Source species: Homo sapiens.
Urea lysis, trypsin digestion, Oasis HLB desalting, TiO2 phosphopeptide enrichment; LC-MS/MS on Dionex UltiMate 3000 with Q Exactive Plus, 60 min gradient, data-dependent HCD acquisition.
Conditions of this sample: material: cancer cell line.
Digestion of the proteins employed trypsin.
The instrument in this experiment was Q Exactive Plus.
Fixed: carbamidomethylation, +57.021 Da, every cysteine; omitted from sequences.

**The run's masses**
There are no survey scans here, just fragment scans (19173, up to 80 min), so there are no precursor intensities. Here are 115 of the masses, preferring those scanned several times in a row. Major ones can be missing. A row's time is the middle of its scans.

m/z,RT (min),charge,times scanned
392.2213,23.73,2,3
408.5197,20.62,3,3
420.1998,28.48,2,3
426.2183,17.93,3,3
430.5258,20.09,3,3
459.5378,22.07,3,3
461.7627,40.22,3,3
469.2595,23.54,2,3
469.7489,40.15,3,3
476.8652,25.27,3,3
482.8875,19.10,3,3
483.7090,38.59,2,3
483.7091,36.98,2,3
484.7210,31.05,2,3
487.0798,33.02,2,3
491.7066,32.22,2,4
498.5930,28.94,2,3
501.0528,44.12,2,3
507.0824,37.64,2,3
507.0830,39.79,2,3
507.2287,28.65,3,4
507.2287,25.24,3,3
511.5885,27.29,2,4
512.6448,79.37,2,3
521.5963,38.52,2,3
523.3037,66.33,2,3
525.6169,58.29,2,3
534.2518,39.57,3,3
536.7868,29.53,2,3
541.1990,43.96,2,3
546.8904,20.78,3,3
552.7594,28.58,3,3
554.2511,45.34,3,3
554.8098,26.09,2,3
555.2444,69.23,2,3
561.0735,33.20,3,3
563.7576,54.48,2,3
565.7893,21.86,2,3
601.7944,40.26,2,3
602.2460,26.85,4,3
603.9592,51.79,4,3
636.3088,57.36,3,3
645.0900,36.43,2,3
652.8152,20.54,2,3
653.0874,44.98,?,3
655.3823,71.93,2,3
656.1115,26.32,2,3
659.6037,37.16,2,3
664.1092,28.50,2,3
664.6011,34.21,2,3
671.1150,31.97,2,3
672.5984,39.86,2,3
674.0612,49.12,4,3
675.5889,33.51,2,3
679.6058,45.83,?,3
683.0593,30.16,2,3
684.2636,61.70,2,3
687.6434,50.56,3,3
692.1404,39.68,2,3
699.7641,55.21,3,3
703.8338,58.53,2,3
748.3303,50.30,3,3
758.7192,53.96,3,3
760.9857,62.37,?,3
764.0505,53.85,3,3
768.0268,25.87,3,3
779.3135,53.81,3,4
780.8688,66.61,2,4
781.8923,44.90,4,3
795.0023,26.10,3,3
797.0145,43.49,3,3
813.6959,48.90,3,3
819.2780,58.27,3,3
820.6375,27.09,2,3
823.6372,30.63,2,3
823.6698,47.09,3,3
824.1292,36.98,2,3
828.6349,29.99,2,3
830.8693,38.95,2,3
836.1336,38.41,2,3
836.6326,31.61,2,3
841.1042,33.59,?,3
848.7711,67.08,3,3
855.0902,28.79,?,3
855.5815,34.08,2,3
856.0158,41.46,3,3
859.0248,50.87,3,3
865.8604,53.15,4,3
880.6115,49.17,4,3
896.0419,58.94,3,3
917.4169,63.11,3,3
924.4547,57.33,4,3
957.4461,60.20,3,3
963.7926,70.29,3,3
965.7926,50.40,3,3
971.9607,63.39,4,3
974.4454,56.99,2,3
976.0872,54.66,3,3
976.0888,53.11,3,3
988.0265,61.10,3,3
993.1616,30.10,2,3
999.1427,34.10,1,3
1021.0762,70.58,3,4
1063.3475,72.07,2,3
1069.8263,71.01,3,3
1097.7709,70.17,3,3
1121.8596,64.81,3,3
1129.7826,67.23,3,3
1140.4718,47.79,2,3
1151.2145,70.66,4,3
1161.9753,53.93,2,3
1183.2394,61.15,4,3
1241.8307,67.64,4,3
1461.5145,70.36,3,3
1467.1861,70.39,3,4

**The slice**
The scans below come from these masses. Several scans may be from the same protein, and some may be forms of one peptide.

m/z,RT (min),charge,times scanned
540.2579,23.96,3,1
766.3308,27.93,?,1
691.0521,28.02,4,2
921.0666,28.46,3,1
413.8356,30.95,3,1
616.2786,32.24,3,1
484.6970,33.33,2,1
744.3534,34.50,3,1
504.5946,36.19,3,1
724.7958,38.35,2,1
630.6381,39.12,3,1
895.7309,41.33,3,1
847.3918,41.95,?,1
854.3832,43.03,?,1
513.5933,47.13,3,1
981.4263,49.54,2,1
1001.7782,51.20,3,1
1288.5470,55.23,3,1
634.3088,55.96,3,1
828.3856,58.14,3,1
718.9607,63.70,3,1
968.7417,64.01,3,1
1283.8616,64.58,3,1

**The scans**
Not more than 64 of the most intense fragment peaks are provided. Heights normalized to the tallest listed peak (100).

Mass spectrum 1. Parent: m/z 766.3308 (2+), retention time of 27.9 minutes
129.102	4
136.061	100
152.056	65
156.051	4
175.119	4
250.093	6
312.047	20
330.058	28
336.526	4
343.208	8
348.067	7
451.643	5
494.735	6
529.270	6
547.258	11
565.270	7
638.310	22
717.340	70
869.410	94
Labelled peaks: 175.12 y1; 343.21 y3; 529.27 y5; 869.41 y9; 547.26 y11^2; 494.74 y10-18^2; 638.31 y13-98^2; 565.27 b6-98; 717.34 precursor-98^2
Best candidate: SAS[+79.9663]LSHPGGEGEPAR
Reliability: 40%
Competing matches: SASLS[+79.9663]HPGGEGEPAR 30%; S[+79.9663]ASLSHPGGEGEPAR 15%
The site of the modification is ambiguous.
From: Protein Shroom1 (SHROOM1, Q2M3G4)

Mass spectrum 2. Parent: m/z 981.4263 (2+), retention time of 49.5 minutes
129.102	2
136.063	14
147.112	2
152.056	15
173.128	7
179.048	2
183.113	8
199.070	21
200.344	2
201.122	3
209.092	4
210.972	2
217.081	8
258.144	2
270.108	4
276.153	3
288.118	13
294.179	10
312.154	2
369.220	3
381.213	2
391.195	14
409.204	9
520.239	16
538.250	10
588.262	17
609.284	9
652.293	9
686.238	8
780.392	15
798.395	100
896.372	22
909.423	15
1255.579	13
Labelled peaks: 147.11 y1; 276.15 y2; 686.24 y6; 896.37 y8; 209.09 b2; 409.20 b4; 538.25 b5; 609.28 b6; 129.10 y1-18; 258.14 y2-18; 588.26 y6-98; 798.40 y8-98; 1255.58 y12-98; 391.20 b4-18; 520.24 b5-18; 294.18 a3; 381.21 a4; 173.13 internal LS-28; 183.11 internal LS-18; 199.07 internal SE-18; 201.12 internal LS; 217.08 internal SE; 270.11 internal SEA-18; 288.12 internal SEA
Best candidate: [-17.0265]-QPLSEASNQQPLS[+79.9663]GGEEK
Reliability: 90%
From: Anillin (ANLN, Q9NQW6)

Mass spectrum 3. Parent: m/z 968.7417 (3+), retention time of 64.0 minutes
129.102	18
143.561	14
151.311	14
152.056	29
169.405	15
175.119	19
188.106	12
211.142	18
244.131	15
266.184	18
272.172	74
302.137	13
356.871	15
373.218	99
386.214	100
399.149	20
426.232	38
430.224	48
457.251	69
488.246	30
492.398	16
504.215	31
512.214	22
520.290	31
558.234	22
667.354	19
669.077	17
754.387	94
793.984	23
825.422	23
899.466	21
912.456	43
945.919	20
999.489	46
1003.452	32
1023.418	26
Labelled peaks: 175.12 y1; 272.17 y2; 373.22 y3; 520.29 y4; 667.35 y5; 754.39 y6; 825.42 y7; 912.46 y8; 999.49 y9; 244.13 b2; 426.23 b4-98; 211.14 internal LP; 399.15 internal PDAD
Best candidate: KDS[+79.9663]LPDADLASCGSLS[+79.9663]QSSASFFTPR
Reliability: 45%
Competing matches: KDS[+79.9663]LPDADLASCGS[+79.9663]LSQSSASFFTPR 15%; KDS[+79.9663]LPDADLAS[+79.9663]CGSLSQSSASFFTPR 10%; KDSLPDADLAS[+79.9663]CGSLS[+79.9663]QSSASFFTPR 10%
The site of the modification is ambiguous.
From: Pleckstrin homology-like domain family B member 2 (PHLDB2, Q86SQ0), if the peptide is right

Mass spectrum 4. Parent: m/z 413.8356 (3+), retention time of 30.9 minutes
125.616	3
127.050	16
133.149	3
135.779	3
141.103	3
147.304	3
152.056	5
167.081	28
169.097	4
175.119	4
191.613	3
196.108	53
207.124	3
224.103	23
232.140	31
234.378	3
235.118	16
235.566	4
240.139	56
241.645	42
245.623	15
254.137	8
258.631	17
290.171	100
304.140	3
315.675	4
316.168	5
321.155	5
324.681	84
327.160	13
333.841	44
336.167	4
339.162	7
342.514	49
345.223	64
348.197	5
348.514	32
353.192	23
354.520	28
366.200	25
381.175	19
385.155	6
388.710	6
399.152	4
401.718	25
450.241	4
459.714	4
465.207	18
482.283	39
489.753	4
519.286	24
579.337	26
Labelled peaks: 175.12 y1; 232.14 y2; 345.22 y3; 482.28 y4; 241.65 y4^2; 579.34 y5; 290.17 y5^2; 459.71 y8^2; 339.16 y9^3; 324.68 y6-98^2; 127.05 b2-98; 224.10 b3-98; 399.15 b8-98^2; 381.18 precursor-98^3; 141.10 internal PA-28; 169.10 internal PA; 207.12 internal PH-28; 235.12 internal PH
Best candidate: GS[+79.9663]PATS[+79.9663]PHLGR
Reliability: 90%
Competing matches: GS[+79.9663]PAT[+79.9663]SPHLGR 10%
The site of the modification is ambiguous.
From: Ras and Rab interactor 1 (RIN1, Q13671)

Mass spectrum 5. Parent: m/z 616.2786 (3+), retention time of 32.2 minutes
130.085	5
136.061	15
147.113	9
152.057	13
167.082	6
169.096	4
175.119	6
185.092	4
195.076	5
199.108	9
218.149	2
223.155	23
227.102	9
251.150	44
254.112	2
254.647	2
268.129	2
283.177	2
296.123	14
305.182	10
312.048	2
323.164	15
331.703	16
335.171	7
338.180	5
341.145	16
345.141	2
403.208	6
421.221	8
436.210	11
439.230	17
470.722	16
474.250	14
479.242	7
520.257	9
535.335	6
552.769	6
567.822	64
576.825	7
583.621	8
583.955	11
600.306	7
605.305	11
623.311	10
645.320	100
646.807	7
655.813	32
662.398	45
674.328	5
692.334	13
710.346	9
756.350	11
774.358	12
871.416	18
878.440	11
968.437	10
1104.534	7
Labelled peaks: 147.11 y1; 218.15 y2; 305.18 y3; 645.32 y6; 323.16 y6^2; 774.36 y7; 871.42 y8; 436.21 y8^2; 251.15 b2; 338.18 b3; 439.23 b4; 623.31 b6; 710.35 b7; 130.09 y1-17; 756.35 y7-18; 470.72 y9-98^2; 520.26 y10-98^2; 655.81 y13-98^2; 421.22 b4-18; 605.31 b6-18; 692.33 b7-18; 878.44 b9-98; 1104.53 b11-98; 552.77 b11-98^2; 223.16 a2; 583.62 precursor-98^3; 167.08 internal PS-18; 185.09 internal PS; 199.11 internal TP; 227.10 internal PE; 341.15 internal PQD; 583.96 precursor-98^3 iso1
Best candidate: HLSTPSSVS[+79.9663]PEPQDSAK
Reliability: 99%
From: Rho guanine nucleotide exchange factor 12 (ARHGEF12, Q9NZN5)

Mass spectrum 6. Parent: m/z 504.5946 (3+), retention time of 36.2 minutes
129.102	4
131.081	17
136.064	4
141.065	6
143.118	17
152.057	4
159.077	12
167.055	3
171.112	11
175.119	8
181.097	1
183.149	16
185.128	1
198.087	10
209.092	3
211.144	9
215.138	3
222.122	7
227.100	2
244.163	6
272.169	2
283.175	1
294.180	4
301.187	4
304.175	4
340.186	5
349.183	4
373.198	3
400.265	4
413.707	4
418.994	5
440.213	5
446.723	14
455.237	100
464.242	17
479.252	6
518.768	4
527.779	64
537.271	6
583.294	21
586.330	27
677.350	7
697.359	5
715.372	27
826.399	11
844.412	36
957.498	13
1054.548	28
Labelled peaks: 244.16 y2; 400.27 y3; 586.33 y5; 715.37 y6; 844.41 y7; 957.50 y8; 479.25 y8^2; 1054.55 y9; 527.78 y9^2; 677.35 y12^2; 159.08 b2; 129.10 y1-18; 697.36 y6-18; 349.18 y6-18^2; 826.40 y7-18; 413.71 y7-18^2; 518.77 y9-18^2; 583.29 y10-18^2; 141.07 b2-18; 198.09 b3-18; 440.21 b5-18; 131.08 a2; 143.12 internal GL-28; 171.11 internal GL; 183.15 internal PL-28; 209.09 internal EP-18; 211.14 internal PL; 227.10 internal EP; 340.19 internal LEP
Best candidate: GTGLEPLEEGERPK
Reliability: 99%
From: G patch domain-containing protein 1 (GPATCH1, Q9BRR8)

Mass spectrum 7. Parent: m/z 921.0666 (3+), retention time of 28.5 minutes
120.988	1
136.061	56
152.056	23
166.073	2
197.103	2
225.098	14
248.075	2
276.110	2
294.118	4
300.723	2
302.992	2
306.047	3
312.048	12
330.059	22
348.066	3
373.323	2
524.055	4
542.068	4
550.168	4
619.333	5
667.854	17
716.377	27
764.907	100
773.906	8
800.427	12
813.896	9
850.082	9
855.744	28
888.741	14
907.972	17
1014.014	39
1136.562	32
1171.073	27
Labelled peaks: 813.90 y14^2; 225.10 b2; 550.17 b5; 619.33 y11-98^2; 667.85 y12-98^2; 716.38 y13-98^2; 764.91 y14-98^2; 800.43 y15-98^2; 907.97 y17-98^2; 1014.01 y19-98^2; 1136.56 y22-98^2; 294.12 b3-98; 197.10 a2
Best candidate: SHS[+79.9663]GTSPDNTAPPPPPPRPQPSHS[+79.9663]R
Reliability: 40%
Competing matches: SHS[+79.9663]GTSPDNTAPPPPPPRPQPS[+79.9663]HSR 35%
The site of the modification is ambiguous.
From: RalBP1-associated Eps domain-containing protein 1 (REPS1, Q96D71), if the peptide is right

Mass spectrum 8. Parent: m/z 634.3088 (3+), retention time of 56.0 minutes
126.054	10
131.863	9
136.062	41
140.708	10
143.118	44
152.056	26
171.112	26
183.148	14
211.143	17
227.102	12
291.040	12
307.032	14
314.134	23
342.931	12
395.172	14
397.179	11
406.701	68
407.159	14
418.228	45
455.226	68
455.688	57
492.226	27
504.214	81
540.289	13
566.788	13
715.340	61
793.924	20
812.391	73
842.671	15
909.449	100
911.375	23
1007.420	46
Labelled peaks: 418.23 y4; 407.16 y7^2; 455.69 y8^2; 1007.42 y9; 504.21 y9^2; 171.11 b2; 715.34 y7-98; 812.39 y8-98; 406.70 y8-98^2; 909.45 y9-98; 455.23 y9-98^2; 143.12 a2; 183.15 internal PI-28; 211.14 internal PI; 227.10 internal PE; 314.13 internal PES
Best candidate: GLTPESPIVPPPMS[+79.9663]PSSK
Reliability: 90%
From: Isoform 2B of Cytoplasmic dynein 1 intermediate chain 2 (DYNC1I2, Q13409-2)

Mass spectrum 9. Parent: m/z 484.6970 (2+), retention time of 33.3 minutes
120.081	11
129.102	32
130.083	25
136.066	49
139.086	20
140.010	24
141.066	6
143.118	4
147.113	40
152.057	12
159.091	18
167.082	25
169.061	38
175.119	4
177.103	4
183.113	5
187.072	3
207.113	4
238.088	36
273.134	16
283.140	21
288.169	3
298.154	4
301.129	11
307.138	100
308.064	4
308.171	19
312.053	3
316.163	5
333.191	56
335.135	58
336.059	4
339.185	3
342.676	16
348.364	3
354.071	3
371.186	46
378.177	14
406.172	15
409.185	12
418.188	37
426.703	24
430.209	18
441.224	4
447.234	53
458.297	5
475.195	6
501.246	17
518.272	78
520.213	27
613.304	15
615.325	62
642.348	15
Labelled peaks: 147.11 y1; 333.19 y2; 447.23 y3; 518.27 y4; 615.33 y5; 308.17 y5^2; 187.07 b2; 354.07 b3; 129.10 y1-18; 316.16 y2-17; 430.21 y3-17; 501.25 y4-17; 342.68 y6-98^2; 371.19 y7-98^2; 169.06 b2-18; 336.06 b3-18; 273.13 internal NW-28; 283.14 internal PAN; 301.13 internal NW; 159.09 Imm-W
Best candidate: EGS[+79.9663]PANWK
Reliability: 99%
From: Actin-like protein 6A (ACTL6A, O96019)

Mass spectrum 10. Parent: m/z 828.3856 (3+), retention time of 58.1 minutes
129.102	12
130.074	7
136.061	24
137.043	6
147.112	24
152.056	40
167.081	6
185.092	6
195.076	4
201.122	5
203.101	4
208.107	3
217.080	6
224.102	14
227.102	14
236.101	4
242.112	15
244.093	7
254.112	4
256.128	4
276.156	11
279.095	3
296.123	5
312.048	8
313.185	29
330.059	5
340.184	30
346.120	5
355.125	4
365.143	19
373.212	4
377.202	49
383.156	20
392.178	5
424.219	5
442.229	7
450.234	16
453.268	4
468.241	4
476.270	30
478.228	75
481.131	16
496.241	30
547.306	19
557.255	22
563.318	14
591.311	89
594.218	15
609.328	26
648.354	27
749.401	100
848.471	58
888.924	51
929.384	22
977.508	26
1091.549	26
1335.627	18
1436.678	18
Labelled peaks: 147.11 y1; 276.16 y2; 377.20 y3; 476.27 y4; 547.31 y5; 648.35 y6; 749.40 y7; 848.47 y8; 977.51 y9; 1091.55 y10; 1335.63 y12; 1436.68 y13; 888.92 y17^2; 481.13 b4; 594.22 b5; 129.10 y1-18; 254.11 b3-98; 383.16 b4-98; 496.24 b5-98; 609.33 b6-98; 167.08 internal PS-18; 185.09 internal PS; 201.12 internal VT; 203.10 internal TT; 217.08 internal TD; 224.10 internal PSG-18; 227.10 internal PE; 242.11 internal PSG; 244.09 internal EN; 340.18 internal PEL; 442.23 internal PSGVT; 453.27 internal PELL; 557.26 internal PSGVTD
Best candidate: SS[+79.9663]PELLPSGVTDENEVTTAVTEK
Reliability: 85%
Competing matches: S[+79.9663]SPELLPSGVTDENEVTTAVTEK 15%
The site of the modification is ambiguous.
From: Epidermal growth factor receptor substrate 15 (EPS15, P42566)

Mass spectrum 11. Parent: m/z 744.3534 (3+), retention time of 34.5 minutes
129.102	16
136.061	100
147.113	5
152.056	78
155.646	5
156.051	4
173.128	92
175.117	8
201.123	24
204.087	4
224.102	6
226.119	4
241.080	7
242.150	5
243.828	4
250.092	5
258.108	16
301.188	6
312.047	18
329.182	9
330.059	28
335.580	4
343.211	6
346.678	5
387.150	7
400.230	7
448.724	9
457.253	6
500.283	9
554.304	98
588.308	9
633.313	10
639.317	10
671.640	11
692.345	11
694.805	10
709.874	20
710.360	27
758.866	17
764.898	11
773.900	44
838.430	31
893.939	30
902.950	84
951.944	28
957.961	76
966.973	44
Labelled peaks: 175.12 y1; 343.21 y3; 400.23 y4; 457.25 y5; 554.30 y6; 758.87 y15^2; 951.94 y18^2; 201.12 b2; 329.18 b3; 710.36 y8-98; 588.31 y13-98^2; 709.87 y15-98^2; 773.90 y16-98^2; 838.43 y17-98^2; 902.95 y18-98^2; 966.97 y19-98^2; 173.13 a2; 301.19 a3; 226.12 internal GPA; 242.15 internal LQ; 258.11 internal QE; 387.15 internal QEE
Best candidate: SLQEEQSRPPTAVSS[+79.9663]PGGPAR
Reliability: 65%
Competing matches: SLQEEQSRPPTAVS[+79.9663]SPGGPAR 35%
The site of the modification is ambiguous.
From: Kanadaptin (SLC4A1AP, Q9BWU0)

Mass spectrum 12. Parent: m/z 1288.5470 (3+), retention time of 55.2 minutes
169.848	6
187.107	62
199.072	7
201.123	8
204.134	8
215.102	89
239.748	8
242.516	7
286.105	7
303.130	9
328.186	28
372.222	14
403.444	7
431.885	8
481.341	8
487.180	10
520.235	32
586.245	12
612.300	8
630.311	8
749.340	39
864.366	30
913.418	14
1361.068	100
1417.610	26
Labelled peaks: 204.13 y2; 520.24 y5; 749.34 y7; 864.37 y8; 215.10 b2; 328.19 b3; 630.31 b6; 612.30 b6-18; 913.42 b9-18; 187.11 a2; 201.12 internal IS; 303.13 internal SNT
Best candidate: DVISNTSDVIGTCEAADVAQKVDEDS[+79.9663]AEDTQSNDGK
Reliability: 25%
Competing matches: DVISNTS[+79.9663]DVIGTCEAADVAQKVDEDSAEDTQSNDGK 15%; DVISNTSDVIGT[+79.9663]CEAADVAQKVDEDSAEDTQSNDGK 5%; DVISNT[+79.9663]SDVIGTCEAADVAQKVDEDSAEDTQSNDGK 5%
The site of the modification is ambiguous.
From: STE20-like serine/threonine-protein kinase (SLK, Q9H2G2), if the peptide is right

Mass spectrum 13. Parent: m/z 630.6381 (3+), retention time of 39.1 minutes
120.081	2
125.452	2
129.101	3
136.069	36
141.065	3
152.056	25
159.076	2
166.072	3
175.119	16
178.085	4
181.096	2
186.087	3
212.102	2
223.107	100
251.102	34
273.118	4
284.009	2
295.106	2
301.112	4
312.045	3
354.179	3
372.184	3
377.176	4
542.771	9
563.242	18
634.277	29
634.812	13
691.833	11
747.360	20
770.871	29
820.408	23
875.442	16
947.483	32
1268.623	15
Labelled peaks: 175.12 y1; 377.18 y3; 563.24 y5; 634.28 y6; 747.36 y7; 947.48 y9; 542.77 y10^2; 1268.62 y12; 634.81 y12^2; 691.83 y13^2; 770.87 y15^2; 820.41 y16^2; 251.10 b2; 273.12 y2-17; 223.11 a2; 141.07 internal GT-18; 159.08 internal GT; 212.10 internal NP; 372.18 internal VGTN
Best candidate: SYVGTNPSHSLLAGESDR
Reliability: 99%
From: Pleckstrin homology-like domain family B member 2 (PHLDB2, Q86SQ0)

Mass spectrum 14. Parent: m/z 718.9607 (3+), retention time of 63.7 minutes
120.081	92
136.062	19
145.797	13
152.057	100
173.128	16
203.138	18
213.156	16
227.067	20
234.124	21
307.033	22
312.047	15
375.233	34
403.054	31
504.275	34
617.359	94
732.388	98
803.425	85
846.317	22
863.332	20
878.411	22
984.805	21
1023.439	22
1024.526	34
Labelled peaks: 375.23 y3; 504.28 y4; 617.36 y5; 732.39 y6; 803.43 y7; 863.33 b8-98; 234.12 a2; 120.08 Imm-F
Best candidate: NFSCGS[+79.9663]VEFDEADLESLR
Reliability: 45%
Competing matches: NFS[+79.9663]CGSVEFDEADLESLR 40%
The site of the modification is ambiguous.
From: Pleckstrin homology-like domain family B member 2 (PHLDB2, Q86SQ0)

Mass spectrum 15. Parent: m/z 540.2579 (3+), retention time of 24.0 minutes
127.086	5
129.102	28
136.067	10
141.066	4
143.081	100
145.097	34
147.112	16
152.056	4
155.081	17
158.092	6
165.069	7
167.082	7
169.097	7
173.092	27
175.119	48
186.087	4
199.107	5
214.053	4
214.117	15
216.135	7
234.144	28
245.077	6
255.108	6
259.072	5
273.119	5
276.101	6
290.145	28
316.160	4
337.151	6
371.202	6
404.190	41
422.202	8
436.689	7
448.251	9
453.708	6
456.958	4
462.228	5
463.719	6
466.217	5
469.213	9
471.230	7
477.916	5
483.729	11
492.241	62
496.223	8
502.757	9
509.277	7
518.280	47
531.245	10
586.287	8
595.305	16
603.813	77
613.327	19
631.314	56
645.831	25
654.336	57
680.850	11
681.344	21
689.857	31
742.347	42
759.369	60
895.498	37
Labelled peaks: 147.11 y1; 234.14 y2; 371.20 y3; 613.33 y5; 895.50 y8; 448.25 y8^2; 143.08 b2; 214.12 b3; 129.10 y1-18; 216.14 y2-18; 518.28 y10-98^2; 603.81 y12-98^2; 654.34 y13-98^2; 689.86 y14-98^2; 255.11 internal TGN-18; 273.12 internal TGN
Best candidate: AAATGNAS[+79.9663]PGKLEHSK
Reliability: 99%
From: Lysine-specific histone demethylase 2 (KDM1B, Q8NB78)

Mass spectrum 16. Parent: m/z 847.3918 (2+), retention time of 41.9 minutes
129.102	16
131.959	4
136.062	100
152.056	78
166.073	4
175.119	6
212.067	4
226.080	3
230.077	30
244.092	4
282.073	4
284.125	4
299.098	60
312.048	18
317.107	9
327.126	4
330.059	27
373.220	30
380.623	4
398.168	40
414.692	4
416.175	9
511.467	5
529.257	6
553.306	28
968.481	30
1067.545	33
Labelled peaks: 175.12 y1; 373.22 y3; 230.08 b2; 317.11 b3; 416.18 b4; 529.26 b5; 553.31 y5-98; 968.48 y9-98; 1067.55 y10-98; 212.07 b2-18; 299.10 b3-18; 398.17 b4-18; 244.09 internal DQ
Best candidate: NDSVIVADQTPT[+79.9663]PTR
Reliability: 90%
Competing matches: NDSVIVADQT[+79.9663]PTPTR 10%
The site of the modification is ambiguous.
From: Cyclic AMP-dependent transcription factor ATF-2 (ATF2, P15336)

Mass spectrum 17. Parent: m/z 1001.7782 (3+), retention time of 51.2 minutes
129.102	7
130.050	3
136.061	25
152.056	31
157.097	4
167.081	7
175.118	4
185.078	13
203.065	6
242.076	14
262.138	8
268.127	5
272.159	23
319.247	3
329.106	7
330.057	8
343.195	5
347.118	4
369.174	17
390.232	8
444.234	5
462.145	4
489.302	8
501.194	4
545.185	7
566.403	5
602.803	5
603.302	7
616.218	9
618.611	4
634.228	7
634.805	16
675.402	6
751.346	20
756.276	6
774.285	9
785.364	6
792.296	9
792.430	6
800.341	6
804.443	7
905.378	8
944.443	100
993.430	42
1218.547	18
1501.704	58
Labelled peaks: 262.14 y2; 390.23 y3; 489.30 y4; 675.40 y6; 804.44 y7; 800.34 y14^2; 993.43 y18^2; 203.07 b2; 347.12 b4; 462.15 b5; 634.23 b7; 792.30 b9; 905.38 b10; 1501.70 b16; 129.10 y1-18; 1218.55 y11-98; 751.35 y14-98^2; 944.44 y18-98^2; 242.08 b3-18; 329.11 b4-18; 545.19 b6-18; 616.22 b7-18; 774.29 b9-18; 272.16 internal SAI; 343.20 internal VKD
Best candidate: DSGSDTASAIIPSTTPSVDS[+79.9663]DDESVVKDK
Reliability: 80%
Competing matches: DSGSDTASAIIPSTTPS[+79.9663]VDSDDESVVKDK 15%
The site of the modification is ambiguous.
From: Rab11 family-interacting protein 1 (RAB11FIP1, Q6WKZ4)

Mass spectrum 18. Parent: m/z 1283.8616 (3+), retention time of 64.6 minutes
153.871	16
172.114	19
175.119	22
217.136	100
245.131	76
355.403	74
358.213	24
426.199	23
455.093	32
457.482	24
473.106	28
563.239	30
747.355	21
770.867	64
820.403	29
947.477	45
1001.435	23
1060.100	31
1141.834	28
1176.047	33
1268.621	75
Labelled peaks: 175.12 y1; 563.24 y5; 747.36 y7; 947.48 y9; 1268.62 y12; 770.87 y15^2; 820.40 y16^2; 1176.05 y22^2; 245.13 b2; 358.21 b3; 217.14 a2
Best candidate: MLLASTS[+79.9663]SCAS[+79.9663]DDFDQASYVGTNPSHSLLAGESDR
Reliability: 10%
Competing matches: MLLASTSS[+79.9663]CAS[+79.9663]DDFDQASYVGTNPSHSLLAGESDR 10%; MLLASTS[+79.9663]S[+79.9663]CASDDFDQASYVGTNPSHSLLAGESDR 10%; MLLAS[+79.9663]TSSCAS[+79.9663]DDFDQASYVGTNPSHSLLAGESDR 10%
The site of the modification is ambiguous.
From: Pleckstrin homology-like domain family B member 2 (PHLDB2, Q86SQ0), if the peptide is right

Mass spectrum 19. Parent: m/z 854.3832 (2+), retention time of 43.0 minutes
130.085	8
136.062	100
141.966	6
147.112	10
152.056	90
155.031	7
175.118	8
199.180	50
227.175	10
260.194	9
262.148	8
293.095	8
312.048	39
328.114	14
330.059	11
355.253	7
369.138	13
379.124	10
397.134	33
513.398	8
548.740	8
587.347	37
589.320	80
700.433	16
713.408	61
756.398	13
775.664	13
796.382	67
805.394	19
Labelled peaks: 147.11 y1; 260.19 y2; 587.35 y5; 700.43 y6; 328.11 b3; 130.09 y1-17; 397.13 b4-98; 805.39 precursor-98^2
Best candidate: [-17.0265]-QDTS[+79.9663]SSTTHLAQQLK
Reliability: 30%
Competing matches: [-17.0265]-QDTSSSTT[+79.9663]HLAQQLK 25%; [-17.0265]-QDTSSST[+79.9663]THLAQQLK 15%; [-17.0265]-QDTSSS[+79.9663]TTHLAQQLK 10%
The site of the modification is ambiguous.
From: Anillin (ANLN, Q9NQW6), if the peptide is right

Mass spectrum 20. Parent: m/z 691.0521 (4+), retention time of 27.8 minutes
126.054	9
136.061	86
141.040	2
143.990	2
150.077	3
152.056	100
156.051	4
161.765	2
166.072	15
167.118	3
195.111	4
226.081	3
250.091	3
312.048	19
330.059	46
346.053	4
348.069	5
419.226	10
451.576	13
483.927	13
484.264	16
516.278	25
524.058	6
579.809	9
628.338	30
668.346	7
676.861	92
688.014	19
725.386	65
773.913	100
Labelled peaks: 579.81 y10^2; 628.34 y11^2; 419.23 y11^3; 676.86 y12^2; 451.58 y12^3; 725.39 y13^2; 483.93 y13^3; 773.91 y14^2; 516.28 y14^3; 668.35 y12-17^2; 167.12 internal PP-28; 195.11 internal PP; 484.26 y13^3 iso1
Best candidate: S[+79.9663]HSGTS[+79.9663]PDNTAPPPPPPRPQPSHSR
Reliability: 30%
Competing matches: S[+79.9663]HSGTSPDNT[+79.9663]APPPPPPRPQPSHSR 10%; S[+79.9663]HS[+79.9663]GTSPDNTAPPPPPPRPQPSHSR 5%; S[+79.9663]HSGT[+79.9663]SPDNTAPPPPPPRPQPSHSR 5%
The site of the modification is ambiguous.
From: RalBP1-associated Eps domain-containing protein 1 (REPS1, Q96D71), if the peptide is right

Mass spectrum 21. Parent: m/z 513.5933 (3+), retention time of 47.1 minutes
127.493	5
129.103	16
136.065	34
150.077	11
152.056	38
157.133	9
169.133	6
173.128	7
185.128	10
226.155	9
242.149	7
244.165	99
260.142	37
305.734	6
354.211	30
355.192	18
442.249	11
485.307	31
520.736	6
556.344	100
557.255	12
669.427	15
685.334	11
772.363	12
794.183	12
Labelled peaks: 244.17 y2; 485.31 y4; 556.34 y5; 669.43 y6; 260.14 b2; 129.10 y1-18; 226.16 y2-18; 354.21 y3-18; 355.19 y3-17; 442.25 b4-98; 685.33 b6-98; 772.36 b7-98; 157.13 internal LA-28; 185.13 internal LA; 242.15 internal IQ
Best candidate: KMS[+79.9663]IQDSLALQPK
Reliability: 90%
Competing matches: KMSIQDS[+79.9663]LALQPK 5%
The site of the modification is ambiguous.
From: Pleckstrin homology-like domain family B member 2 (PHLDB2, Q86SQ0)

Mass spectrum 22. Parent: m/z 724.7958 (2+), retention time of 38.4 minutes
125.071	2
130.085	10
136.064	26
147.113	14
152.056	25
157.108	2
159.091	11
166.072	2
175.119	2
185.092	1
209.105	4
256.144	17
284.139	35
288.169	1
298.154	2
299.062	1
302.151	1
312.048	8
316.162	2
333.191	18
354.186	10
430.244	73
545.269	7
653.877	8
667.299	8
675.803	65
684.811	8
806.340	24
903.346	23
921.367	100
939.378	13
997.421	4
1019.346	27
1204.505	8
Labelled peaks: 147.11 y1; 333.19 y2; 430.24 y3; 545.27 y4; 997.42 y8; 1019.35 b8; 130.09 y1-17; 316.16 y2-17; 354.19 b3-98; 806.34 b7-98; 921.37 b8-98; 1204.51 b10-98; 675.80 precursor-98^2; 256.14 internal PW-28; 284.14 internal PW; 159.09 Imm-W
Best candidate: RQS[+79.9663]SSYDDPWK
Reliability: 95%
From: RalBP1-associated Eps domain-containing protein 1 (REPS1, Q96D71)

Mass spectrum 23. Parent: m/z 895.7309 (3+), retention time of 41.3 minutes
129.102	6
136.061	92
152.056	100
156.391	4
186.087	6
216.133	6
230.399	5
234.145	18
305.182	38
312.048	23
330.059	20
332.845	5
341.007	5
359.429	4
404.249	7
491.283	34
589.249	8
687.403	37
Labelled peaks: 234.15 y2; 305.18 y3; 404.25 y4; 491.28 y5; 687.40 y7; 589.25 b6; 129.10 y1-18; 216.13 y2-18
Best candidate: ATEETGQAQSGQANCQGLS[+79.9663]PVSVASK
Reliability: 55%
From: Zinc finger transcription factor Trps1 (TRPS1, Q9UHF7), if the peptide is right

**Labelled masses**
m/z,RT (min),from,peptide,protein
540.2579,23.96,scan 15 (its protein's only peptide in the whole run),AAATGNAS[+79.9663]PGKLEHSK,KDM1B (rests on one peptide)
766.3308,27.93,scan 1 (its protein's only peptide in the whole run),SAS[+79.9663]LSHPGGEGEPAR (site uncertain),SHROOM1 (rests on one peptide)
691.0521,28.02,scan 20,S[+79.9663]HSGTS[+79.9663]PDNTAPPPPPPRPQPSHSR (only a guess),"REPS1, if the peptide is right"
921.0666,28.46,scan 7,SHS[+79.9663]GTSPDNTAPPPPPPRPQPSHS[+79.9663]R (only a guess),"REPS1, if the peptide is right"
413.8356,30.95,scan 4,GS[+79.9663]PATS[+79.9663]PHLGR (site uncertain),RIN1
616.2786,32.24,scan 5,HLSTPSSVS[+79.9663]PEPQDSAK,ARHGEF12
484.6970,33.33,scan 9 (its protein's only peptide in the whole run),EGS[+79.9663]PANWK,ACTL6A (rests on one peptide)
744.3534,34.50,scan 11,SLQEEQSRPPTAVSS[+79.9663]PGGPAR (site uncertain),SLC4A1AP
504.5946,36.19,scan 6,GTGLEPLEEGERPK,GPATCH1
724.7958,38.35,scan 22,RQS[+79.9663]SSYDDPWK,REPS1
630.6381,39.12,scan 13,SYVGTNPSHSLLAGESDR,PHLDB2
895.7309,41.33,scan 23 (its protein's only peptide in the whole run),ATEETGQAQSGQANCQGLS[+79.9663]PVSVASK (uncertain),"TRPS1, if the peptide is right (rests on one peptide)"
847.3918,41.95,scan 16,NDSVIVADQTPT[+79.9663]PTR (site uncertain),ATF2
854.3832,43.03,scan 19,[-17.0265]-QDTS[+79.9663]SSTTHLAQQLK (only a guess),"ANLN, if the peptide is right"
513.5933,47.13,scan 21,KMS[+79.9663]IQDSLALQPK (site uncertain),PHLDB2
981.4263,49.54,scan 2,[-17.0265]-QPLSEASNQQPLS[+79.9663]GGEEK,ANLN
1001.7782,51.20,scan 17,DSGSDTASAIIPSTTPSVDS[+79.9663]DDESVVKDK (site uncertain),RAB11FIP1
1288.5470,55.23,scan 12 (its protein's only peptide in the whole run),DVISNTSDVIGTCEAADVAQKVDEDS[+79.9663]AEDTQSNDGK (only a guess),"SLK, if the peptide is right (rests on one peptide)"
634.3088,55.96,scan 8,GLTPESPIVPPPMS[+79.9663]PSSK,DYNC1I2
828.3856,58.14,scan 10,SS[+79.9663]PELLPSGVTDENEVTTAVTEK (site uncertain),EPS15
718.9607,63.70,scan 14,NFSCGS[+79.9663]VEFDEADLESLR (site uncertain),PHLDB2
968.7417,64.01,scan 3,KDS[+79.9663]LPDADLASCGSLS[+79.9663]QSSASFFTPR (only a guess),"PHLDB2, if the peptide is right"
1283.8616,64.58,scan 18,MLLASTS[+79.9663]SCAS[+79.9663]DDFDQASYVGTNPSHSLLAGESDR (only a guess),"PHLDB2, if the peptide is right"

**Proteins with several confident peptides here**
- Scans 13, 14 and 21: 3 peptides of Pleckstrin homology-like domain family B member 2 (PHLDB2, Q86SQ0). These scans cover residues 210-222, 358-375 and 382-399 of its 1253 residues. Scans 3 and 18 may belong here too.